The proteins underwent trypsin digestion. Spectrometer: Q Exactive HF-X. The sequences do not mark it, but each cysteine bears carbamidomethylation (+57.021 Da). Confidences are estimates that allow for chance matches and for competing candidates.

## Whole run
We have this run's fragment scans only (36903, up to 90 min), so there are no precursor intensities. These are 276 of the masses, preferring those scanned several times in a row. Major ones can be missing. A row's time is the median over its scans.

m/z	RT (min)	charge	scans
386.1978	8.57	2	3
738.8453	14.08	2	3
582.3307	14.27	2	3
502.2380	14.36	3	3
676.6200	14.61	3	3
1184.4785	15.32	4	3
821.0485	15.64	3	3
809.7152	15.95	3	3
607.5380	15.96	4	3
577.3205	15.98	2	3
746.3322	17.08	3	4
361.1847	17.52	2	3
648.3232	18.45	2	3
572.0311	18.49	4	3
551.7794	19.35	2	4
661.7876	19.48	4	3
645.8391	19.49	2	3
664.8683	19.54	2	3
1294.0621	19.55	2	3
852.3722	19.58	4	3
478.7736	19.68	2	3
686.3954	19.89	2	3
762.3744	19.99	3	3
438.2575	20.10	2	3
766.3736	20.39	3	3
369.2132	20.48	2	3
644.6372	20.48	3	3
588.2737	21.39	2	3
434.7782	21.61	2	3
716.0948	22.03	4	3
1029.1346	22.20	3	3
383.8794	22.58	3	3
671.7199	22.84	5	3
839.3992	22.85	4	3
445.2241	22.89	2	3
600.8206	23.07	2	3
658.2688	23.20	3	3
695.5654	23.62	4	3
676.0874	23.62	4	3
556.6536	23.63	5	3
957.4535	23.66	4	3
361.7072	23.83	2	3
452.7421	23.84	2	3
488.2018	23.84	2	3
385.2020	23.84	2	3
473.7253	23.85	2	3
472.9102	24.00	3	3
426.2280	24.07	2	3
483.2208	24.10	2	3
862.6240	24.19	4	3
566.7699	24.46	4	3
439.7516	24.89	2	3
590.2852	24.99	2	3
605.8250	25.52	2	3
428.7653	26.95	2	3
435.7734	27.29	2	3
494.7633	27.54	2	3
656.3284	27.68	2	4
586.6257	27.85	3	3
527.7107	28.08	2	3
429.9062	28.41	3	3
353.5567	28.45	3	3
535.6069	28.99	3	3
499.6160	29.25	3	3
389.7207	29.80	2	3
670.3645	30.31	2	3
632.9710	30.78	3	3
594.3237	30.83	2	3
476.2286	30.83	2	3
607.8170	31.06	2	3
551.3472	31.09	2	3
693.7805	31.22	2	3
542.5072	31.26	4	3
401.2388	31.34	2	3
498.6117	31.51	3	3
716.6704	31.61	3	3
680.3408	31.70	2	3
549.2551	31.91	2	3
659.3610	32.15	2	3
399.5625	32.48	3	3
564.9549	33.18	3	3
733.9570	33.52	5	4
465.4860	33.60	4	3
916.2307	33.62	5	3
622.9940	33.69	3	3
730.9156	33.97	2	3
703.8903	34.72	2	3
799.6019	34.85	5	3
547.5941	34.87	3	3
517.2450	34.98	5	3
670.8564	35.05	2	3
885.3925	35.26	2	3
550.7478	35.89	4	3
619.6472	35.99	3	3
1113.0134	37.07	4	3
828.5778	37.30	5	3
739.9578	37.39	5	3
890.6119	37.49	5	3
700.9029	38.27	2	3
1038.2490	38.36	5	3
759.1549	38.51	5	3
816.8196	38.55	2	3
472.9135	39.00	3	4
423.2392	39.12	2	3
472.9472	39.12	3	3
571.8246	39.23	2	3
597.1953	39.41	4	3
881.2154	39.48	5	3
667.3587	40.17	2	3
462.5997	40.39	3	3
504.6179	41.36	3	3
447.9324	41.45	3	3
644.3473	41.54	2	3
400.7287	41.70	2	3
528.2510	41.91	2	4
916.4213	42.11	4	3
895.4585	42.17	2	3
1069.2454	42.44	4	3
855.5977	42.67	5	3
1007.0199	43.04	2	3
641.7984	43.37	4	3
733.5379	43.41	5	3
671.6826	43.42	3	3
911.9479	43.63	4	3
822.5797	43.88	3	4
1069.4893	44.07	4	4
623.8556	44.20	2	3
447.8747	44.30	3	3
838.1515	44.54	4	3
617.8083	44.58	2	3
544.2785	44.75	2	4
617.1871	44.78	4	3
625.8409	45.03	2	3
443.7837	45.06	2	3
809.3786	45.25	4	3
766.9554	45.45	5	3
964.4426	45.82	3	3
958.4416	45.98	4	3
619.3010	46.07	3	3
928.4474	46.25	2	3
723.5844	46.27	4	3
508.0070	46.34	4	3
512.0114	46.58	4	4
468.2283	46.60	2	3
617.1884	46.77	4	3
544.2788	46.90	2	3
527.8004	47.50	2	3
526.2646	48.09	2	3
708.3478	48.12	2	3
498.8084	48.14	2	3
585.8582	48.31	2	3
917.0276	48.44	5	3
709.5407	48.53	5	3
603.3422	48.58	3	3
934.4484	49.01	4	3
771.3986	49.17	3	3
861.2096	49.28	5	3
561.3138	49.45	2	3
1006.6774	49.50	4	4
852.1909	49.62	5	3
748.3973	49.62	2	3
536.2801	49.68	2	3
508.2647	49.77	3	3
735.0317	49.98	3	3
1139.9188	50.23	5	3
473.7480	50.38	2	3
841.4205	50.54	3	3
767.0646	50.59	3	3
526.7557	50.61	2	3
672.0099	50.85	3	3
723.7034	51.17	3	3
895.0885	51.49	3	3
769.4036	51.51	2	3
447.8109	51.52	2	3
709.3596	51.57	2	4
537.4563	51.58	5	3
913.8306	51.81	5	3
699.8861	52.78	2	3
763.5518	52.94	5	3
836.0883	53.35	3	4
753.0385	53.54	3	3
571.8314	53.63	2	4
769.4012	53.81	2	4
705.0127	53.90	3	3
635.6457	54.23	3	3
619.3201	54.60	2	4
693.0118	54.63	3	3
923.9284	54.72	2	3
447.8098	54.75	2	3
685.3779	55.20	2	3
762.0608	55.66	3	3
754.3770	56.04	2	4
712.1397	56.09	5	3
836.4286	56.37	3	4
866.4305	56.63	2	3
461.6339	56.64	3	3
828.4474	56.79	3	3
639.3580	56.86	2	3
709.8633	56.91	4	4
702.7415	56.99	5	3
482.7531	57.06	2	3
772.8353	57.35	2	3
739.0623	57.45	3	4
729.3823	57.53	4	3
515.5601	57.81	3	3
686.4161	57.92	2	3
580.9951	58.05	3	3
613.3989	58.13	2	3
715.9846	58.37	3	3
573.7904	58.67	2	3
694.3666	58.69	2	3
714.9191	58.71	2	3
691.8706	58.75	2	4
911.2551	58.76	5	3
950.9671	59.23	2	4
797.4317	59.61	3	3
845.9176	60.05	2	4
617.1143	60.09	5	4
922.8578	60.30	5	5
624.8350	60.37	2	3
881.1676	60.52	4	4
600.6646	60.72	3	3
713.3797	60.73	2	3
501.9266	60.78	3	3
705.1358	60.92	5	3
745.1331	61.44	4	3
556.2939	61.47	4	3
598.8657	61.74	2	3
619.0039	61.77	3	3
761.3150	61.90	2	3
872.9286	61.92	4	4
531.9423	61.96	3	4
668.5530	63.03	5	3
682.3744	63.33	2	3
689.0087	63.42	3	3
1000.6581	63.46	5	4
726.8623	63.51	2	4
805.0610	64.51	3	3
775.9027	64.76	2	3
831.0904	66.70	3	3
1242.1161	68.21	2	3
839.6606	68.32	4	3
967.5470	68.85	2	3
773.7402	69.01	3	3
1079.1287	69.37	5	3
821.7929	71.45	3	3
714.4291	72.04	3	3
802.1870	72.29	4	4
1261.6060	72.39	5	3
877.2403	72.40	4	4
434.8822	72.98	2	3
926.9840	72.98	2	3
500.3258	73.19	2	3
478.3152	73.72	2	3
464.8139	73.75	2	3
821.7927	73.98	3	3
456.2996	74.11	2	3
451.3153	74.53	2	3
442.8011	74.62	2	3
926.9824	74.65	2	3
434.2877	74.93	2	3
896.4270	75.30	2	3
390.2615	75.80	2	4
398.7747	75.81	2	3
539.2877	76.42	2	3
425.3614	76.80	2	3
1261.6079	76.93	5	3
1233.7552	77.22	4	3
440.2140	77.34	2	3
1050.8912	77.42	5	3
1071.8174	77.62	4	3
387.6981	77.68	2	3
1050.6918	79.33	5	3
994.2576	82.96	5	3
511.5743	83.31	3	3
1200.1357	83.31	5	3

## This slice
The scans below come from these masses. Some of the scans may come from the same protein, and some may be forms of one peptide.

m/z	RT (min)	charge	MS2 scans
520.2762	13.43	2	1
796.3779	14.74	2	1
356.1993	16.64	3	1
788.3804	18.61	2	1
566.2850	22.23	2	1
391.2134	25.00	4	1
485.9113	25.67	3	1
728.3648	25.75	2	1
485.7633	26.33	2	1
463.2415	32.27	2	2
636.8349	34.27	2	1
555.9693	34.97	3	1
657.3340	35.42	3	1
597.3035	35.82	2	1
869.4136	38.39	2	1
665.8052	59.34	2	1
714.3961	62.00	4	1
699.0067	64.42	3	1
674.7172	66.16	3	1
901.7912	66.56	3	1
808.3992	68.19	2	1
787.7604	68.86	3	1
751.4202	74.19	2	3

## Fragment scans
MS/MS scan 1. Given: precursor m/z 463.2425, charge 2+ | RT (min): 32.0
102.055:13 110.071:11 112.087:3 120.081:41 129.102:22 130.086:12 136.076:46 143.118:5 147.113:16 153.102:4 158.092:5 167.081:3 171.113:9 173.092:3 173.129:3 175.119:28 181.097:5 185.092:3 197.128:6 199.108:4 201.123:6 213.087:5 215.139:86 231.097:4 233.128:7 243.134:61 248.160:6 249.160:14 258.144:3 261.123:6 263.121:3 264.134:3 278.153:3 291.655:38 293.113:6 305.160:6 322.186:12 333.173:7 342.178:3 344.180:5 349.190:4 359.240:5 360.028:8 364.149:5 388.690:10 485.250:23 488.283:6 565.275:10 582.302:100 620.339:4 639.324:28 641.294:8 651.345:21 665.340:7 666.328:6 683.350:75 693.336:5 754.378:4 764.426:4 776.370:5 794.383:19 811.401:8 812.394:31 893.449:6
Peak annotations: imm E (102.055) | imm R-NH3 (112.087) | imm F (120.081) | imm Y (136.076) | y1-NH3 (158.092) | int(TP-CO) (171.113) | y1 (175.119) | int(TP-H2O) (181.097) | int(TP) (199.108) | int(ET-H2O) (213.087) | a2 (215.139) | int(ET) (231.097) | int(PY-CO) (233.128) | b2 (243.134) | int(PY) (261.123) | y4^2+ (291.655) | y2-NH3 (305.160) | y2 (322.186) | y5-H2O^2+ (333.173) | y5^2+ (342.178) | b3 (344.180) | y3 (485.250) | y4-NH3 (565.275) | y4 (582.302) | y5-H2O (665.340) | y5-NH3 (666.328) | y5 (683.350) | y6-H2O (794.383) | y6 (812.394)
Suggested sequence: LETPYFR
Posterior probability: 99%

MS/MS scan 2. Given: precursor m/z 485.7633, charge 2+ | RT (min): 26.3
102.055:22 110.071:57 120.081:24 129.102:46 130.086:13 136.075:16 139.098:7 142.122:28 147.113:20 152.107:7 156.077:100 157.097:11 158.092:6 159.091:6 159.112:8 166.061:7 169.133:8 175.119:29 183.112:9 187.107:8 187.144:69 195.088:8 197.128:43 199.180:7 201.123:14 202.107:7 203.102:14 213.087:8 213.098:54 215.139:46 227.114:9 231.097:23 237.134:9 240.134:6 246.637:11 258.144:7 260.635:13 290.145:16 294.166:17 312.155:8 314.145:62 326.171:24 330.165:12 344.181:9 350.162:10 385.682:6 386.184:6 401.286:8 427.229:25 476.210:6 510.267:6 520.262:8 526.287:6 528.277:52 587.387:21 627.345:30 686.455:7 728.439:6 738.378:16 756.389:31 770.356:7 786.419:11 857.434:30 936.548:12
Peak annotations: imm E (102.055) | imm H (110.071) | y1 (156.077) | int(VT-H2O) (183.112) | a2 (187.144) | y2-H2O (195.088) | b2-H2O (197.128) | int(VT) (201.123) | int(TE-CO) (203.102) | int(TE-H2O) (213.087) | y2 (213.098) | b2 (215.139) | int(TE) (231.097) | int(TEV-H2O) (312.155) | y3 (314.145) | b3-H2O (326.171) | int(TEV) (330.165) | b3 (344.181) | y4 (427.229) | y5-H2O (510.267) | b5-H2O (526.287) | y5 (528.277) | y6 (627.345) | y7-H2O (738.378) | y7 (756.389) | y8 (857.434)
Suggested sequence: ITEVTLTGH
Posterior probability: 99%

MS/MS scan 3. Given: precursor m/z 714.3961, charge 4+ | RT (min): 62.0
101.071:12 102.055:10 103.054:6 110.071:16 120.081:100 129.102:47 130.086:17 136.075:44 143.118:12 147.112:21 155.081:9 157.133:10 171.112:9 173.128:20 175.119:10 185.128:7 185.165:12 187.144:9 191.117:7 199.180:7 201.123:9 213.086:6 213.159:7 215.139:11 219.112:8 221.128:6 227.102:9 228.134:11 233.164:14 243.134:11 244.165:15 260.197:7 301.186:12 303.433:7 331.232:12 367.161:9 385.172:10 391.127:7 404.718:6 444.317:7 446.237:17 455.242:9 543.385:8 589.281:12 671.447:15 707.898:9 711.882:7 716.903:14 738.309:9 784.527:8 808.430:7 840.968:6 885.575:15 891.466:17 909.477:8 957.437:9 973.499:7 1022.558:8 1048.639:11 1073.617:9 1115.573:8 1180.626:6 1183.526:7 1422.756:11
Peak annotations: imm Q (101.071) | imm E (102.055) | y1-H2O (129.102) | y1-NH3 (130.086) | imm Y (136.075) | y1 (147.112) | y2 (260.197) | y3 (331.232) | int(EPGT) (385.172) | b8^2+ (404.718) | y4 (444.317) | b9-H2O^2+ (446.237) | b9^2+ (455.242) | y5 (543.385) | y6 (671.447) | y13-H2O^2+ (707.898) | b14^2+ (711.882) | y13^2+ (716.903) | y7 (784.527) | b8 (808.430) | y8 (885.575) | b9-H2O (891.466) | b9 (909.477) | b10 (1022.558) | y9 (1048.639) | b12 (1180.626) | b14 (1422.756)
Suggested sequence: PRPGVTEATITGLEPGTEYTIQVIALK
Posterior probability: 99%

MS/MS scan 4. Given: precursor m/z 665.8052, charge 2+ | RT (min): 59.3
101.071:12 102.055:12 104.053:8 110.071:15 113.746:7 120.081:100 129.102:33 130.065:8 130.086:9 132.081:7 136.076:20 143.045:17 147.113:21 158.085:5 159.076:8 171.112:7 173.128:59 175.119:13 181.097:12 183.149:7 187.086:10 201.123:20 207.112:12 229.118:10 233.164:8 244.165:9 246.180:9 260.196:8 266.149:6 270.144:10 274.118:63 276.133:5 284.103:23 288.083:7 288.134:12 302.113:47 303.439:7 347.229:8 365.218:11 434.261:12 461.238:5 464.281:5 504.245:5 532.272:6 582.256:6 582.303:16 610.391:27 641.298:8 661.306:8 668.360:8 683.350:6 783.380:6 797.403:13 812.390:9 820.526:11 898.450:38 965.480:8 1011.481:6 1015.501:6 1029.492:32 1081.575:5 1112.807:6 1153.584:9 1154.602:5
Peak annotations: imm E (102.055) | imm M (104.053) | imm F (120.081) | y1-H2O (129.102) | y1-NH3 (130.086) | y1 (147.113) | int(SL-CO) (173.128) | int(SL) (201.123) | y2 (260.196) | a2 (274.118) | b2-H2O (284.103) | b2 (302.113) | y3 (347.229) | y4 (434.261) | y6 (668.360) | y7 (797.403) | y8 (898.450) | y9-H2O (1011.481) | y9 (1029.492)
Suggested sequence: DWMTESFSSLK
Posterior probability: 99%

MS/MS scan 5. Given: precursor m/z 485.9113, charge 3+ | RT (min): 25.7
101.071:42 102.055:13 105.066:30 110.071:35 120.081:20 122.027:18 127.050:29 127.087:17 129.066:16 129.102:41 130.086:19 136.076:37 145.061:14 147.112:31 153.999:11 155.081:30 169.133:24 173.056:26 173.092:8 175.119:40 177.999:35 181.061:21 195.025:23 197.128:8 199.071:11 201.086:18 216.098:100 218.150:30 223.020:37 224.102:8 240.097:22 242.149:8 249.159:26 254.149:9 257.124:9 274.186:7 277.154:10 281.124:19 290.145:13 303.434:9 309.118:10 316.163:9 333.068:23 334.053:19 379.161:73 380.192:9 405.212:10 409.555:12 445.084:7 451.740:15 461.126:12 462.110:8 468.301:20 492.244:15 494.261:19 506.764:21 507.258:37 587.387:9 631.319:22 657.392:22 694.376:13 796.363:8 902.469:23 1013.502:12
Peak annotations: imm Q (101.071) | imm E (102.055) | imm H (110.071) | imm F (120.081) | y1-H2O (129.102) | y1-NH3 (130.086) | a2 (145.061) | y1 (147.112) | b2 (173.056) | y2 (218.150) | int(GPV) (254.149) | b4-H2O (309.118) | y5^2+ (316.163) | y11^3+ (409.555) | y8^2+ (451.740) | y4 (494.261) | y9-H2O^2+ (506.764) | y9-NH3^2+ (507.258) | y5 (631.319) | y8 (902.469) | y9-NH3 (1013.502)
Suggested sequence: GDGPVQGTIHFEAK
Posterior probability: 90%

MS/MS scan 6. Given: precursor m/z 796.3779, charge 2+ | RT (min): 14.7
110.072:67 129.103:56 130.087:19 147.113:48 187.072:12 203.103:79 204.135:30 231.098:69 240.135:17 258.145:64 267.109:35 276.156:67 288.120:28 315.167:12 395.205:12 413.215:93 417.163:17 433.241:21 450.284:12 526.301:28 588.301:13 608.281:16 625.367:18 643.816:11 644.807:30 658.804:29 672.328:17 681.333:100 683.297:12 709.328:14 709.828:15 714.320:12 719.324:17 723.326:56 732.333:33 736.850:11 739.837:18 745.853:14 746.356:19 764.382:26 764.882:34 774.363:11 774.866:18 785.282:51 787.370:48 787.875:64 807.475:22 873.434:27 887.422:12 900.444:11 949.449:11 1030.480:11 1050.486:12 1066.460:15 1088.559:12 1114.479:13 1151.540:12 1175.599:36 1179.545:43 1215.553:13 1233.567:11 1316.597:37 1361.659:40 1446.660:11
Peak annotations: imm H (110.072) | y1-H2O (129.103) | y1-NH3 (130.087) | y1 (147.113) | y2 (204.135) | y3-NH3 (315.167) | y4 (433.241) | y6-H2O (672.328) | y11^2+ (683.297) | b12-H2O^2+ (714.320) | b12^2+ (723.326) | y12^2+ (739.837) | prec-CH4SO^2+ (764.382) | prec-CH4SO^2+ isotope (764.882) | prec-H2O^2+ (787.370) | prec-NH3^2+ (787.875) | y8-CH4SO (887.422) | b8 (1030.480) | y9-CH4SO (1050.486) | y9 (1114.479)
Suggested sequence: LINHYM[+15.9949]NQETQGK
Posterior probability: 99%

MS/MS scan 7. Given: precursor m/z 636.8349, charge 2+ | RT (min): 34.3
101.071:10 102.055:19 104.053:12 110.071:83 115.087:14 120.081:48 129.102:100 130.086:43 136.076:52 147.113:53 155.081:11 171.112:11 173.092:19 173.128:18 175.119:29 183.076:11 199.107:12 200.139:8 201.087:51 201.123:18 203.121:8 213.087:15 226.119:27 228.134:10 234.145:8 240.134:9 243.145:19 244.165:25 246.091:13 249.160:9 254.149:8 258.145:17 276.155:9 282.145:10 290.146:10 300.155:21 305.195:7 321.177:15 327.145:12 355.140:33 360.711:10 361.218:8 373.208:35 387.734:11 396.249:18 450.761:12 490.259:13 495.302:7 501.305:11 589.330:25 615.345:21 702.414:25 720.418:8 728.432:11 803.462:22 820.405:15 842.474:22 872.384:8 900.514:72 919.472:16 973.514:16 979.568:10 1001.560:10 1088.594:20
Peak annotations: a1 (102.055) | imm M (104.053) | a2 (173.092) | b2-H2O (183.076) | b2 (201.087) | y2-H2O (201.123) | y3-H2O (258.145) | y3 (276.155) | b3-H2O (282.145) | b3 (300.155) | y4 (373.208) | b9-H2O^2+ (490.259) | y5 (501.305) | y6 (615.345) | y7 (728.432) | y8 (842.474) | y9 (973.514)
Suggested sequence: EAVMNINKPGSL
Posterior probability: 99%

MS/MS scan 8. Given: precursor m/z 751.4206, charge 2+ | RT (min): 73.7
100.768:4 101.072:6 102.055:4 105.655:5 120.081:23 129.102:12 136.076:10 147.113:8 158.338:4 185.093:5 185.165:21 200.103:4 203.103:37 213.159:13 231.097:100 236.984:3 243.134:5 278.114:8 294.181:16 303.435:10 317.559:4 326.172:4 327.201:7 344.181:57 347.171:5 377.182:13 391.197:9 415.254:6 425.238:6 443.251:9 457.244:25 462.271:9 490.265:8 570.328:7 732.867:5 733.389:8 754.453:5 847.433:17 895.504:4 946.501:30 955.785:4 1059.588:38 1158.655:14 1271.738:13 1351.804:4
Peak annotations: imm E (102.055) | imm F (120.081) | y1-H2O (129.102) | imm Y (136.076) | y1 (147.113) | int(LV-CO) (185.165) | a2 (203.103) | int(LV) (213.159) | b2 (231.097) | int(EL) (243.134) | int(NY) (278.114) | y2 (294.181) | b3-H2O (326.172) | int(LVN) (327.201) | b3 (344.181) | int(VNY) (377.182) | int(NYI) (391.197) | a4 (415.254) | b4-H2O (425.238) | b4 (443.251) | y3 (457.244) | int(LVNY) (490.265) | y4 (570.328) | y5 (733.389) | y6 (847.433) | y7 (946.501) | y8 (1059.588) | y9 (1158.655) | y10 (1271.738)
Suggested sequence: TELVLVNYIYFK
Posterior probability: 99%

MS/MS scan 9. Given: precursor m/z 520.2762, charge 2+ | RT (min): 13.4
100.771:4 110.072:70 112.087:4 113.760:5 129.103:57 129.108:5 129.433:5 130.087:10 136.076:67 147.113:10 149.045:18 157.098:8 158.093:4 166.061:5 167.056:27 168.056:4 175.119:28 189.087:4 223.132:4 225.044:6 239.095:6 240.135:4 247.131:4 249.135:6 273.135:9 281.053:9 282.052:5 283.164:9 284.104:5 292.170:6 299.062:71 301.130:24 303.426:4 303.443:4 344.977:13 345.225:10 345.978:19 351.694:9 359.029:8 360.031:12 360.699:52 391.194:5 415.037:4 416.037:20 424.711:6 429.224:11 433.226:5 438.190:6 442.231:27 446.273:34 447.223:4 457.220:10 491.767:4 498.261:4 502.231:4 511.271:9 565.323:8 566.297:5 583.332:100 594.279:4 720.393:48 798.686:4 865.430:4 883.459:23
Peak annotations: imm H (110.072) | imm R-NH3 (112.087) | a2 (129.103) | imm Y (136.076) | b2 (157.098) | y1-NH3 (158.093) | y1 (175.119) | int(YH-CO) (273.135) | y5-H2O^2+ (283.164) | y5^2+ (292.170) | int(YH) (301.130) | y3 (345.225) | y6-H2O^2+ (351.694) | y6^2+ (360.699) | a4 (429.224) | int(YHH) (438.190) | y7^2+ (442.231) | y4 (446.273) | b4 (457.220) | y8^2+ (491.767) | prec-H2O^2+ (511.271) | y5-H2O (565.323) | y5 (583.332) | b5 (594.279) | y6 (720.393) | b8 (865.430) | y7 (883.459)
Suggested sequence: GVYHHTGLR
Posterior probability: 99%

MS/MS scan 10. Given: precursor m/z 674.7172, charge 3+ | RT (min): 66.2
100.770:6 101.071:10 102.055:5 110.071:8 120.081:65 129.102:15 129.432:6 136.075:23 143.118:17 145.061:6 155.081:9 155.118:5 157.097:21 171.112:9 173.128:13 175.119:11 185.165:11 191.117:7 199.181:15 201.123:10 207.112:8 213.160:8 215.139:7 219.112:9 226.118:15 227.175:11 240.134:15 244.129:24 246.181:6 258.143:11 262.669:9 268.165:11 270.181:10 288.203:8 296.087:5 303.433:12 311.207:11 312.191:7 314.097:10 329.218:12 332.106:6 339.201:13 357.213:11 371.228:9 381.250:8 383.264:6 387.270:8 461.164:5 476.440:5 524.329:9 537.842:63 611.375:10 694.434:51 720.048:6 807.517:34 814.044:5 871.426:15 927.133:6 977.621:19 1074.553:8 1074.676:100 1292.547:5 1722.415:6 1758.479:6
Peak annotations: imm E (102.055) | imm H (110.071) | imm F (120.081) | a2 (129.102) | int(GL-CO) (143.118) | int(GS) (145.061) | int(PG) (155.081) | b2 (157.097) | int(GL) (171.112) | int(SL-CO) (173.128) | y1 (175.119) | int(VL-CO) (185.165) | int(LL-CO) (199.181) | int(SL) (201.123) | int(VL) (213.160) | b3-H2O (226.118) | int(LL) (227.175) | int(GSL-H2O) (240.134) | b3 (244.129) | int(GSL) (258.143) | y4^2+ (262.669) | int(PGL) (268.165) | y2 (288.203) | int(EDS-H2O) (314.097) | a4 (329.218) | int(EDS) (332.106) | b4-H2O (339.201) | b4 (357.213) | int(GSLL) (371.228) | int(PGLL) (381.250) | y3 (387.270) | y4 (524.329) | y10^2+ (537.842) | y11^2+ (611.375) | y6 (694.434) | y7 (807.517) | y9 (977.621) | y10 (1074.676)
Suggested sequence: VGSLLEDSFPGLLGLHVLR
Posterior probability: 99%

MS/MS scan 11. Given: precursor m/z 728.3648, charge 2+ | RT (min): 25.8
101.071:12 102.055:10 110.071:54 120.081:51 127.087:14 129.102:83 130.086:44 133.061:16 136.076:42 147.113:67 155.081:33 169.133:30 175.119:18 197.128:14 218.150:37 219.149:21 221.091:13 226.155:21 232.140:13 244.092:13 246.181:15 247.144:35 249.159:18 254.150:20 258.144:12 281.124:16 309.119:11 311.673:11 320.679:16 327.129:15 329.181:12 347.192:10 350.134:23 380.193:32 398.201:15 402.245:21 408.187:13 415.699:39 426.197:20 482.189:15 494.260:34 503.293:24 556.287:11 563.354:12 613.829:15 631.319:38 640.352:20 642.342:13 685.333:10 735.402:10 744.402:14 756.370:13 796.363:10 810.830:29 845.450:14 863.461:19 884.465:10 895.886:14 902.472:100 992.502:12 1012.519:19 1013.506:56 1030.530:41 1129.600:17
The same neutral mass as scan 5, in a different charge state and at about the same time. Shared peaks include that scan's y1, y2, y4, y5 and y8.
Peak annotations: imm Q (101.071) | imm E (102.055) | imm H (110.071) | imm F (120.081) | int(GP-CO) (127.087) | y1-H2O (129.102) | y1-NH3 (130.086) | y1 (147.113) | int(GP) (155.081) | int(PV-CO) (169.133) | int(PV) (197.128) | y2 (218.150) | int(GPV) (254.150) | b4-H2O (309.119) | b4 (327.129) | y3-H2O (329.181) | y3 (347.192) | a5 (398.201) | b5-H2O (408.187) | b5 (426.197) | y4 (494.260) | y11^2+ (613.829) | y5 (631.319) | y12^2+ (642.342) | y6 (744.402) | y7 (845.450) | y8-H2O (884.465) | y8 (902.472) | y9-H2O (1012.519) | y9-NH3 (1013.506) | y9 (1030.530) | y10 (1129.600)
Suggested sequence: GDGPVQGTIHFEAK
Posterior probability: 99%

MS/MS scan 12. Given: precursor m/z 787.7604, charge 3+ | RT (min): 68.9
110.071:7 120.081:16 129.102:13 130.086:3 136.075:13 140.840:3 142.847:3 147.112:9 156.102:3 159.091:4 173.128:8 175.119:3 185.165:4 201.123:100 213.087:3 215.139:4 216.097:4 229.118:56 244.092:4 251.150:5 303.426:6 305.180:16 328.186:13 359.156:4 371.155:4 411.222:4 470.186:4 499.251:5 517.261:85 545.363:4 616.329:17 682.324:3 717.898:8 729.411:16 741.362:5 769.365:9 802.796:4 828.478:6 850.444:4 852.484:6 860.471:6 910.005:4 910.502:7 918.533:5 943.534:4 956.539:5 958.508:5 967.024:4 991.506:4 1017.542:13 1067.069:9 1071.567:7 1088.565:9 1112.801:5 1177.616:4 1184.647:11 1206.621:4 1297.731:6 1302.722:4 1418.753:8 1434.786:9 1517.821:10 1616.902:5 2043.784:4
Peak annotations: imm H (110.071) | y1-H2O (129.102) | y1-NH3 (130.086) | y1 (147.112) | a2 (201.123) | int(PD) (213.087) | int(TN) (216.097) | b2 (229.118) | int(DQ) (244.092) | int(IH) (251.150) | y3 (305.180) | b3 (328.186) | int(PDSA) (371.155) | b4-H2O (411.222) | y5-H2O (499.251) | y5 (517.261) | y6 (616.329) | y13^2+ (717.898) | y7 (729.411) | y8 (828.478) | y16^2+ (852.484) | y17^2+ (910.005) | y17^2+ isotope (910.502) | y9 (956.539) | y18-NH3^2+ (958.508) | y18^2+ (967.024) | y19^2+ (1017.542) | y20^2+ (1067.069) | y10 (1071.567) | b11 (1177.616) | y11 (1184.647) | y12 (1297.731) | y13 (1434.786)
Suggested sequence: DIVTNN[+0.9840]GVIHLIDQVLVPDSAK
Posterior probability: 95%

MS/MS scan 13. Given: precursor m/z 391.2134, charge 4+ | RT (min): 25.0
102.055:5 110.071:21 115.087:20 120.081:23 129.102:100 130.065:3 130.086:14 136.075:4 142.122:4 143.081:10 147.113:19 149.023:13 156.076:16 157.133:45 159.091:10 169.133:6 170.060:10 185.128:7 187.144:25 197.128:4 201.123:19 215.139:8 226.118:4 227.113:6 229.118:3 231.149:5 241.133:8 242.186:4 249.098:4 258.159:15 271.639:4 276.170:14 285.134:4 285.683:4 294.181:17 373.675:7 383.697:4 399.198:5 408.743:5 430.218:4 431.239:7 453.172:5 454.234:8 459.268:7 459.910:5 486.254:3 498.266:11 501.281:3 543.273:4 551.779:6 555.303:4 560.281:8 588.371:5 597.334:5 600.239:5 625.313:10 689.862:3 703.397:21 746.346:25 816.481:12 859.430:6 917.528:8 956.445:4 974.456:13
Peak annotations: imm E (102.055) | a2 (201.123) | b2 (229.118) | y7^2+ (408.743) | b9-NH3^2+ (543.273) | b9^2+ (551.779) | y6 (703.397) | b6 (746.346) | y7 (816.481) | b7 (859.430) | b8-H2O (956.445) | b8 (974.456)
Suggested sequence: DIM[+15.9949]IEQLDKTLAR
Posterior probability: 40%
Alternatives: MPRIDADLKLDFK - 15%
The fragments do not clearly separate these candidates.

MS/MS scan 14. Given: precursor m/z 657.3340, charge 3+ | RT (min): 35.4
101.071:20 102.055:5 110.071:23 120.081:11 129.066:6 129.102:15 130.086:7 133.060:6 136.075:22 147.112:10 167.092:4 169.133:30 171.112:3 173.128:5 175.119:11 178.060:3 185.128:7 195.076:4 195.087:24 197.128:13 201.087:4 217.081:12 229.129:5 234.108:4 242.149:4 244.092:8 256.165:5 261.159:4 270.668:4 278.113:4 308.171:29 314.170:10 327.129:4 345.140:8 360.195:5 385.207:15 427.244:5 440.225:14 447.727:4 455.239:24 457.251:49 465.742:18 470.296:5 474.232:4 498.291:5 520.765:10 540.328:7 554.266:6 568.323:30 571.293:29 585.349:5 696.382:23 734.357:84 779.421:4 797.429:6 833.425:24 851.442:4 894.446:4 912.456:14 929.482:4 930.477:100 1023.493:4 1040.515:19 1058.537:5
Peak annotations: imm Q (101.071) | imm H (110.071) | imm F (120.081) | imm Y (136.075) | a2 (167.092) | int(PV-CO) (169.133) | y1 (175.119) | b2 (195.087) | int(PV) (197.128) | int(TD) (217.081) | y4^2+ (229.129) | int(LQ) (242.149) | int(DQ) (244.092) | int(LF) (261.159) | int(YN) (278.113) | b3 (308.171) | int(QTD-H2O) (327.129) | int(QTD) (345.140) | y3 (360.195) | a4 (427.244) | y4-NH3 (440.225) | b8-H2O^2+ (447.727) | b4 (455.239) | y4 (457.251) | y8^2+ (465.742) | int(PVYN) (474.232) | b9^2+ (520.765) | a5 (540.328) | y5-NH3 (554.266) | b5 (568.323) | y5 (571.293) | b6 (696.382) | y6 (734.357) | b7-H2O (779.421) | b7 (797.429) | y7 (833.425) | b8-H2O (894.446) | b8 (912.456) | y8 (930.477) | b9-NH3 (1023.493) | b9 (1040.515) | y9 (1058.537)
Suggested sequence: GHLFLQTDQPVYNPGQR
Posterior probability: 99%

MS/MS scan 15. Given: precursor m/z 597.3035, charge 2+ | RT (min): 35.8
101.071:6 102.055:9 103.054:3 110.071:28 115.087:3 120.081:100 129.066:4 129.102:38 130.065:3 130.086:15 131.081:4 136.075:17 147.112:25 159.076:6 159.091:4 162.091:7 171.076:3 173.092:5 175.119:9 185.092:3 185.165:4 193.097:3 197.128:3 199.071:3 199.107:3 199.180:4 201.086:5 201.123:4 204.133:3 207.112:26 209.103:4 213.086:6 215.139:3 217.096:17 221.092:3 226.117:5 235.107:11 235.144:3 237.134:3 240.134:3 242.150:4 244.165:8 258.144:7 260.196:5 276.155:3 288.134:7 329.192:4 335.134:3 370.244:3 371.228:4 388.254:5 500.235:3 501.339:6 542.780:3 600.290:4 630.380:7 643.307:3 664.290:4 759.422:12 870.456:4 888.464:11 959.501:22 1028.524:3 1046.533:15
Peak annotations: imm Q (101.071) | imm E (102.055) | imm F (120.081) | y1-H2O (129.102) | y1-NH3 (130.086) | int(SA-CO) (131.081) | y1 (147.112) | int(SA) (159.076) | int(AE-CO) (173.092) | int(AE) (201.086) | a2 (207.112) | b2-H2O (217.096) | b2 (235.107) | int(LQ) (242.150) | y2 (260.196) | b3-H2O (288.134) | y3-H2O (370.244) | y3-NH3 (371.228) | y3 (388.254) | int(EELQ) (500.235) | y4 (501.339) | y5 (630.380) | y6 (759.422) | y7-H2O (870.456) | y7 (888.464) | y8 (959.501) | y9-H2O (1028.524) | y9 (1046.533)
Suggested sequence: FSAEEELQIK
Posterior probability: 99%

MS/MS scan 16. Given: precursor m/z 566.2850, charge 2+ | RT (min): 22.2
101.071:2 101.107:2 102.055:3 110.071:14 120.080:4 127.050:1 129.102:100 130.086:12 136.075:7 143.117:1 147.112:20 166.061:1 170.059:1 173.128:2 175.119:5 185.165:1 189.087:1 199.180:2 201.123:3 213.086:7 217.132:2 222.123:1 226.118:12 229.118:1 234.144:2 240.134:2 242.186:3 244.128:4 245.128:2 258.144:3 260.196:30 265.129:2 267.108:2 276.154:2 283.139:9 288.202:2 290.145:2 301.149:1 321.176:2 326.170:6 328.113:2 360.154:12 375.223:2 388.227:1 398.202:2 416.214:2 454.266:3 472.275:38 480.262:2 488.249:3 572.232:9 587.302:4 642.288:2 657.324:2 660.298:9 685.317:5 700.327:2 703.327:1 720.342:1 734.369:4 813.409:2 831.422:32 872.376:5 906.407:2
Peak annotations: imm K (101.107) | imm F (120.080) | y1-H2O (129.102) | y1-NH3 (130.086) | y1 (147.112) | int(DL-CO) (201.123) | int(DP) (213.086) | int(PF-CO) (217.132) | int(DL) (229.118) | y2-H2O (242.186) | int(DK) (244.128) | int(PF) (245.128) | y2 (260.196) | b3-H2O (283.139) | b3 (301.149) | int(PDL) (326.170) | int(DPD) (328.113) | int(PFD) (360.154) | y3 (375.223) | b4 (398.202) | y7^2+ (416.214) | y4-H2O (454.266) | y4 (472.275) | y8^2+ (480.262) | int(DKPF) (488.249) | int(PFDPD) (572.232) | y5 (587.302) | b6-H2O (642.288) | b6 (660.298) | int(PFDPDL) (685.317) | y6 (734.369) | y7-H2O (813.409) | y7 (831.422) | b8 (872.376)
Suggested sequence: GDKPFDPDLK
Posterior probability: 99%

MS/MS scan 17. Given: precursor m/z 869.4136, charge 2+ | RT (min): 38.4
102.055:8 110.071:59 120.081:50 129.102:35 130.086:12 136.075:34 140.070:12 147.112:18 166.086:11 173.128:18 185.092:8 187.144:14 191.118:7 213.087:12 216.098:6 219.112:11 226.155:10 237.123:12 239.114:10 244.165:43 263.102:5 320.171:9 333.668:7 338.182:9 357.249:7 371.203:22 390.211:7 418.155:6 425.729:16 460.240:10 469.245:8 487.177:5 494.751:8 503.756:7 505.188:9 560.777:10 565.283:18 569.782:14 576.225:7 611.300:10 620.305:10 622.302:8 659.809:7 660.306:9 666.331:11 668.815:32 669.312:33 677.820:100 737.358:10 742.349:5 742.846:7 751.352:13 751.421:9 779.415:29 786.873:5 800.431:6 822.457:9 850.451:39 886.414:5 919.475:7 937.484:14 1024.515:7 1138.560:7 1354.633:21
Peak annotations: imm H (110.071) | imm F (120.081) | y1 (166.086) | int(NT) (216.098) | y2-H2O (219.112) | y2 (237.123) | int(HT) (239.114) | int(DF) (263.102) | b3 (371.203) | int(SNTD) (418.155) | b8^2+ (425.729) | b9-H2O^2+ (460.240) | b9^2+ (469.245) | b10-H2O^2+ (503.756) | b11-H2O^2+ (560.777) | b5 (565.283) | b11^2+ (569.782) | b12-H2O^2+ (611.300) | b12^2+ (620.305) | b6 (666.331) | b13-H2O^2+ (668.815) | b13-NH3^2+ (669.312) | b13^2+ (677.820) | b14-H2O^2+ (742.349) | b14-NH3^2+ (742.846) | b14^2+ (751.352) | a7 (751.421) | b7 (779.415) | b15^2+ (786.873) | a8 (822.457) | b8 (850.451) | b9-H2O (919.475) | b9 (937.484) | b10 (1024.515) | b11 (1138.560) | b13 (1354.633)
Suggested sequence: RVDGHTLASSNTDFAF
Posterior probability: 99%

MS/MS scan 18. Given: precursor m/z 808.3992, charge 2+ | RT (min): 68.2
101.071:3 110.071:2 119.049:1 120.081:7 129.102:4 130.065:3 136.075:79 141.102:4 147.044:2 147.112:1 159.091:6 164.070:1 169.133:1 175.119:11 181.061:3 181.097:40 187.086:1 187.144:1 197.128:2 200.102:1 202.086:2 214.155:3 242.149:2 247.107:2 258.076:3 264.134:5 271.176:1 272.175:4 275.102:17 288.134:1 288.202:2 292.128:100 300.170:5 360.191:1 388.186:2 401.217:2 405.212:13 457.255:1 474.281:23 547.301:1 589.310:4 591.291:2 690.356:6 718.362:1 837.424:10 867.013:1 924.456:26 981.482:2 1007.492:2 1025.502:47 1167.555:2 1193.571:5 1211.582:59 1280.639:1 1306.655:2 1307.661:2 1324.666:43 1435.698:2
Peak annotations: imm Q (101.071) | imm F (120.081) | imm Y (136.075) | imm W (159.091) | y1 (175.119) | int(QI-CO) (214.155) | int(QI) (242.149) | a2 (264.134) | y2-NH3 (271.176) | int(IW-CO) (272.175) | b2-NH3 (275.102) | int(WT) (288.134) | y2 (288.202) | b2 (292.128) | int(IW) (300.170) | b3-NH3 (388.186) | int(IWT) (401.217) | b3 (405.212) | y3-NH3 (457.255) | y3 (474.281) | y4 (589.310) | b4 (591.291) | y5 (690.356) | y6 (837.424) | y7 (924.456) | y8-H2O (1007.492) | y8 (1025.502) | y9-H2O (1193.571) | y9 (1211.582) | y10-H2O (1306.655) | y10-H2O isotope (1307.661) | y10 (1324.666) | y11-NH3 (1435.698)
Suggested sequence: YQIWTSFTDWLR
Posterior probability: 99%

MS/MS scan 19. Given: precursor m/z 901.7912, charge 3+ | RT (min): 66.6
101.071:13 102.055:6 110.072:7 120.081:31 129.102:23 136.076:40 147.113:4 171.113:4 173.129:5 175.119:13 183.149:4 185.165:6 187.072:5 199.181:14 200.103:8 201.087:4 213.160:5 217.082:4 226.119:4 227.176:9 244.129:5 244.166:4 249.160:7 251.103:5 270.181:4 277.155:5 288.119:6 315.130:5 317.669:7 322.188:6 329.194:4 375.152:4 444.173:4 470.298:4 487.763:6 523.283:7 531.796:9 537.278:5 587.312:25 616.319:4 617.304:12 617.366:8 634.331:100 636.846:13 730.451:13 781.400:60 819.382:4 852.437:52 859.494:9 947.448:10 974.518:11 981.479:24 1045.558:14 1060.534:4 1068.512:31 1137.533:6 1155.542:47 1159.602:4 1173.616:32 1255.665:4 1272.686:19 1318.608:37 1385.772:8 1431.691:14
Peak annotations: imm Q (101.071) | imm E (102.055) | imm F (120.081) | imm Y (136.076) | y1 (175.119) | int(VL-CO) (185.165) | int(DA) (187.072) | a2 (199.181) | int(AQ) (200.103) | int(EA) (201.087) | int(VL) (213.160) | int(SE) (217.082) | b2 (227.176) | int(DK) (244.129) | int(LY-CO) (249.160) | int(YS) (251.103) | int(LY) (277.155) | int(SEA) (288.119) | int(DAQ) (315.130) | y5^2+ (317.669) | y2 (322.188) | int(SSEA) (375.152) | int(EDAQ) (444.173) | b4 (470.298) | b8^2+ (487.763) | b9^2+ (523.283) | y4 (537.278) | b10^2+ (587.312) | y5-H2O (616.319) | y5-NH3 (617.304) | b5 (617.366) | y5 (634.331) | b11^2+ (636.846) | b6 (730.451) | y6 (781.400) | y7 (852.437) | b7 (859.494) | b8 (974.518) | y8 (981.479) | b9 (1045.558) | y9 (1068.512) | y10-H2O (1137.533) | y10 (1155.542) | b10 (1173.616) | b11-NH3 (1255.665) | b11 (1272.686) | y11 (1318.608) | b12 (1385.772) | y12 (1431.691)
Suggested sequence: LLDKFIEDAQVLYSSEAFPTNFR
Posterior probability: 99%

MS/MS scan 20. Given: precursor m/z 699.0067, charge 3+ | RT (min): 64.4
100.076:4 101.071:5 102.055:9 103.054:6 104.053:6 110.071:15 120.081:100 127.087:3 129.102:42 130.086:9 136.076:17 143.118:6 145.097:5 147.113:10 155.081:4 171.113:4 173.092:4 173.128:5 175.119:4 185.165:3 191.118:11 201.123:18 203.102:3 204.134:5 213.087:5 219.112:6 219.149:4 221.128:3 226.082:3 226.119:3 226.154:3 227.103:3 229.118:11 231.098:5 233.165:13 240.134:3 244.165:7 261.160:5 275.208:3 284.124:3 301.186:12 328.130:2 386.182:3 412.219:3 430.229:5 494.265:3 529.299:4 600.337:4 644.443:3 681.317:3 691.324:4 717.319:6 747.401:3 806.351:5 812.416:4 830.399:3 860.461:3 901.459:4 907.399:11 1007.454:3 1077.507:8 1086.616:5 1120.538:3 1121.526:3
Peak annotations: imm Q (101.071) | imm E (102.055) | imm F (120.081) | y1-H2O (129.102) | y1-NH3 (130.086) | y1 (147.113) | a2 (201.123) | y2 (204.134) | b2 (229.118) | y6 (691.324) | y7 (806.351) | y8 (907.399) | y10 (1077.507)
Suggested sequence: DLVTEEAFLGITDQETEGK
Posterior probability: 90%

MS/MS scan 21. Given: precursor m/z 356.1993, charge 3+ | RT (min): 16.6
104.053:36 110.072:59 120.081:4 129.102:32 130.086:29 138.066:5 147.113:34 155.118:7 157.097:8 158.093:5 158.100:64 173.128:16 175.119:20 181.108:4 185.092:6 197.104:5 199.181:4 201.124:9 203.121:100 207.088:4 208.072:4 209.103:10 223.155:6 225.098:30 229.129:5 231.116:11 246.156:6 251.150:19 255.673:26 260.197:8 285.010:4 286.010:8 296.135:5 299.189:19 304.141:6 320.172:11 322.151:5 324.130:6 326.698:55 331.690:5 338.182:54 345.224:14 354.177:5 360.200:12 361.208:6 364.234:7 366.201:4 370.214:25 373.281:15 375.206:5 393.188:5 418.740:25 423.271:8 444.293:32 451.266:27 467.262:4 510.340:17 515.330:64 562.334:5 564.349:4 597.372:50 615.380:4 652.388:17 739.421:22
Peak annotations: imm M (104.053) | imm H (110.072) | int(PS-CO) (157.097) | y1-NH3 (158.093) | y1 (175.119) | int(HA-CO) (181.108) | int(PS) (185.092) | int(SH-CO) (197.104) | a2 (203.121) | int(SH-H2O) (207.088) | int(HA) (209.103) | int(SH) (225.098) | y2-NH3 (229.129) | b2 (231.116) | y2 (246.156) | int(SHA) (296.135) | int(PSH-H2O) (304.141) | int(PSH) (322.151) | y6^2+ (326.698) | y3 (345.224) | y7-H2O^2+ (361.208) | y7^2+ (370.214) | int(PSHA) (393.188) | y8^2+ (418.740) | y4 (444.293) | y5 (515.330) | y6 (652.388) | y7 (739.421)
Suggested sequence: MVPSHAVVAR
Posterior probability: 99%

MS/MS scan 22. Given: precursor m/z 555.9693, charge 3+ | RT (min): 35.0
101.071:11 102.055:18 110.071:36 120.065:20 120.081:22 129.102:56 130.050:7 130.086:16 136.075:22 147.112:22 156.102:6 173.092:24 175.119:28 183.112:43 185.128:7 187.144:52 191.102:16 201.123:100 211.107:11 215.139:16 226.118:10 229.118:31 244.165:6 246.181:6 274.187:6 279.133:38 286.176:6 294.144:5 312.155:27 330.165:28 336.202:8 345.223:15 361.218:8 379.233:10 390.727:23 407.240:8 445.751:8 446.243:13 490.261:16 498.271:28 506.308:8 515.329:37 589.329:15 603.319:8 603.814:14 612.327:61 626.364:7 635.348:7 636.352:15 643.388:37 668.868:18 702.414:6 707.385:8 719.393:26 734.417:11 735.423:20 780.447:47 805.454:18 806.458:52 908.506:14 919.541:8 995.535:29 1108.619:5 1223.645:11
Peak annotations: imm Q (101.071) | a1 (102.055) | imm H (110.071) | y1 (175.119) | int(IA) (185.128) | int(TL-CO) (187.144) | a2 (201.123) | b2-H2O (211.107) | int(TL) (215.139) | b2 (229.118) | y2 (274.187) | b3-H2O (312.155) | b3 (330.165) | y3 (345.223) | y7^2+ (390.727) | y8-NH3^2+ (446.243) | y9^2+ (498.271) | y5 (515.329) | y11-H2O^2+ (603.319) | y11-NH3^2+ (603.814) | y11^2+ (612.327) | y6-NH3 (626.364) | y6 (643.388) | y12^2+ (668.868) | y13^2+ (719.393) | y7 (780.447) | y8 (908.506) | y9 (995.535) | y10 (1108.619) | y11 (1223.645)
Suggested sequence: EVTLDLSQHQGIAVR
Posterior probability: 99%

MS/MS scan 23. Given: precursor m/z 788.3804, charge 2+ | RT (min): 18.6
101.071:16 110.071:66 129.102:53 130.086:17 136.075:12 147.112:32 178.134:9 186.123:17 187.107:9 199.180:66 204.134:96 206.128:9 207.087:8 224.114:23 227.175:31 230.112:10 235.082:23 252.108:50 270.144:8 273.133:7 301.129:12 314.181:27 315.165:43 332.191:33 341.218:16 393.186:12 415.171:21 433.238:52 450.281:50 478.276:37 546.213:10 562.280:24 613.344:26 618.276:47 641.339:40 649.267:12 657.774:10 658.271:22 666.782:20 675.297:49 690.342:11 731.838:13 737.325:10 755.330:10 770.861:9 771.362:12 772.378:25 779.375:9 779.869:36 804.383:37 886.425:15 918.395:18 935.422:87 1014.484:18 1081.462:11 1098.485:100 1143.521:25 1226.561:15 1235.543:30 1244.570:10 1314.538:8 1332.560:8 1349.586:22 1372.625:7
Against scan 6, the neutral mass is about 15.99 Da lighter. The peaks in common include that scan's y1, y2 and y4. Moved by the same mass, divided by the ion's charge: that scan's b8 to 1014.484, y9 to 1098.485, y11^2+ to 675.297, y12^2+ to 731.838.
Peak annotations: imm Q (101.071) | imm H (110.071) | y1-H2O (129.102) | y1-NH3 (130.086) | imm Y (136.075) | y1 (147.112) | y2-H2O (186.123) | y2-NH3 (187.107) | a2 (199.180) | y2 (204.134) | int(NH-CO) (224.114) | b2 (227.175) | int(TQ) (230.112) | int(NH) (252.108) | int(HY-CO) (273.133) | int(HY) (301.129) | y3-H2O (314.181) | y3-NH3 (315.165) | y3 (332.191) | b3 (341.218) | int(NHY) (415.171) | y4 (433.238) | a4 (450.281) | b4 (478.276) | int(NHYM) (546.213) | y5 (562.280) | a5 (613.344) | y10^2+ (618.276) | b5 (641.339) | y11-NH3^2+ (666.782) | y11^2+ (675.297) | y6 (690.342) | y12^2+ (731.838) | b6 (772.378) | prec-H2O^2+ (779.375) | prec-NH3^2+ (779.869) | y7 (804.383) | b7 (886.425) | y8-NH3 (918.395) | y8 (935.422) | b8 (1014.484) | y9-NH3 (1081.462) | y9 (1098.485) | b9 (1143.521) | b10-H2O (1226.561) | y10 (1235.543) | b10 (1244.570) | y11-NH3 (1332.560) | y11 (1349.586) | b11 (1372.625)
Suggested sequence: LINHYMNQETQGK
Posterior probability: 99%

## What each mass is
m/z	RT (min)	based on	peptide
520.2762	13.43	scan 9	GVYHHTGLR
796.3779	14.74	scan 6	LINHYM[+15.9949]NQETQGK
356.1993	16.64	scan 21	MVPSHAVVAR
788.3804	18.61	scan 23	LINHYMNQETQGK
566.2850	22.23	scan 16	GDKPFDPDLK
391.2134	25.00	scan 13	DIM[+15.9949]IEQLDKTLAR (only a guess)
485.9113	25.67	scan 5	GDGPVQGTIHFEAK
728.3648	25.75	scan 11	GDGPVQGTIHFEAK
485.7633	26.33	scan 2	ITEVTLTGH
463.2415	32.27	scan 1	LETPYFR
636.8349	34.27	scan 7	EAVMNINKPGSL
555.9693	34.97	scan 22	EVTLDLSQHQGIAVR
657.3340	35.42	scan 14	GHLFLQTDQPVYNPGQR
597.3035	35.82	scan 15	FSAEEELQIK
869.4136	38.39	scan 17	RVDGHTLASSNTDFAF
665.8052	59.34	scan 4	DWMTESFSSLK
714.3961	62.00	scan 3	PRPGVTEATITGLEPGTEYTIQVIALK
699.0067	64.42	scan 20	DLVTEEAFLGITDQETEGK
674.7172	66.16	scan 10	VGSLLEDSFPGLLGLHVLR
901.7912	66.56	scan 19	LLDKFIEDAQVLYSSEAFPTNFR
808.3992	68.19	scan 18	YQIWTSFTDWLR
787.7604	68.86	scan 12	DIVTNN[+0.9840]GVIHLIDQVLVPDSAK
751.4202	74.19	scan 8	TELVLVNYIYFK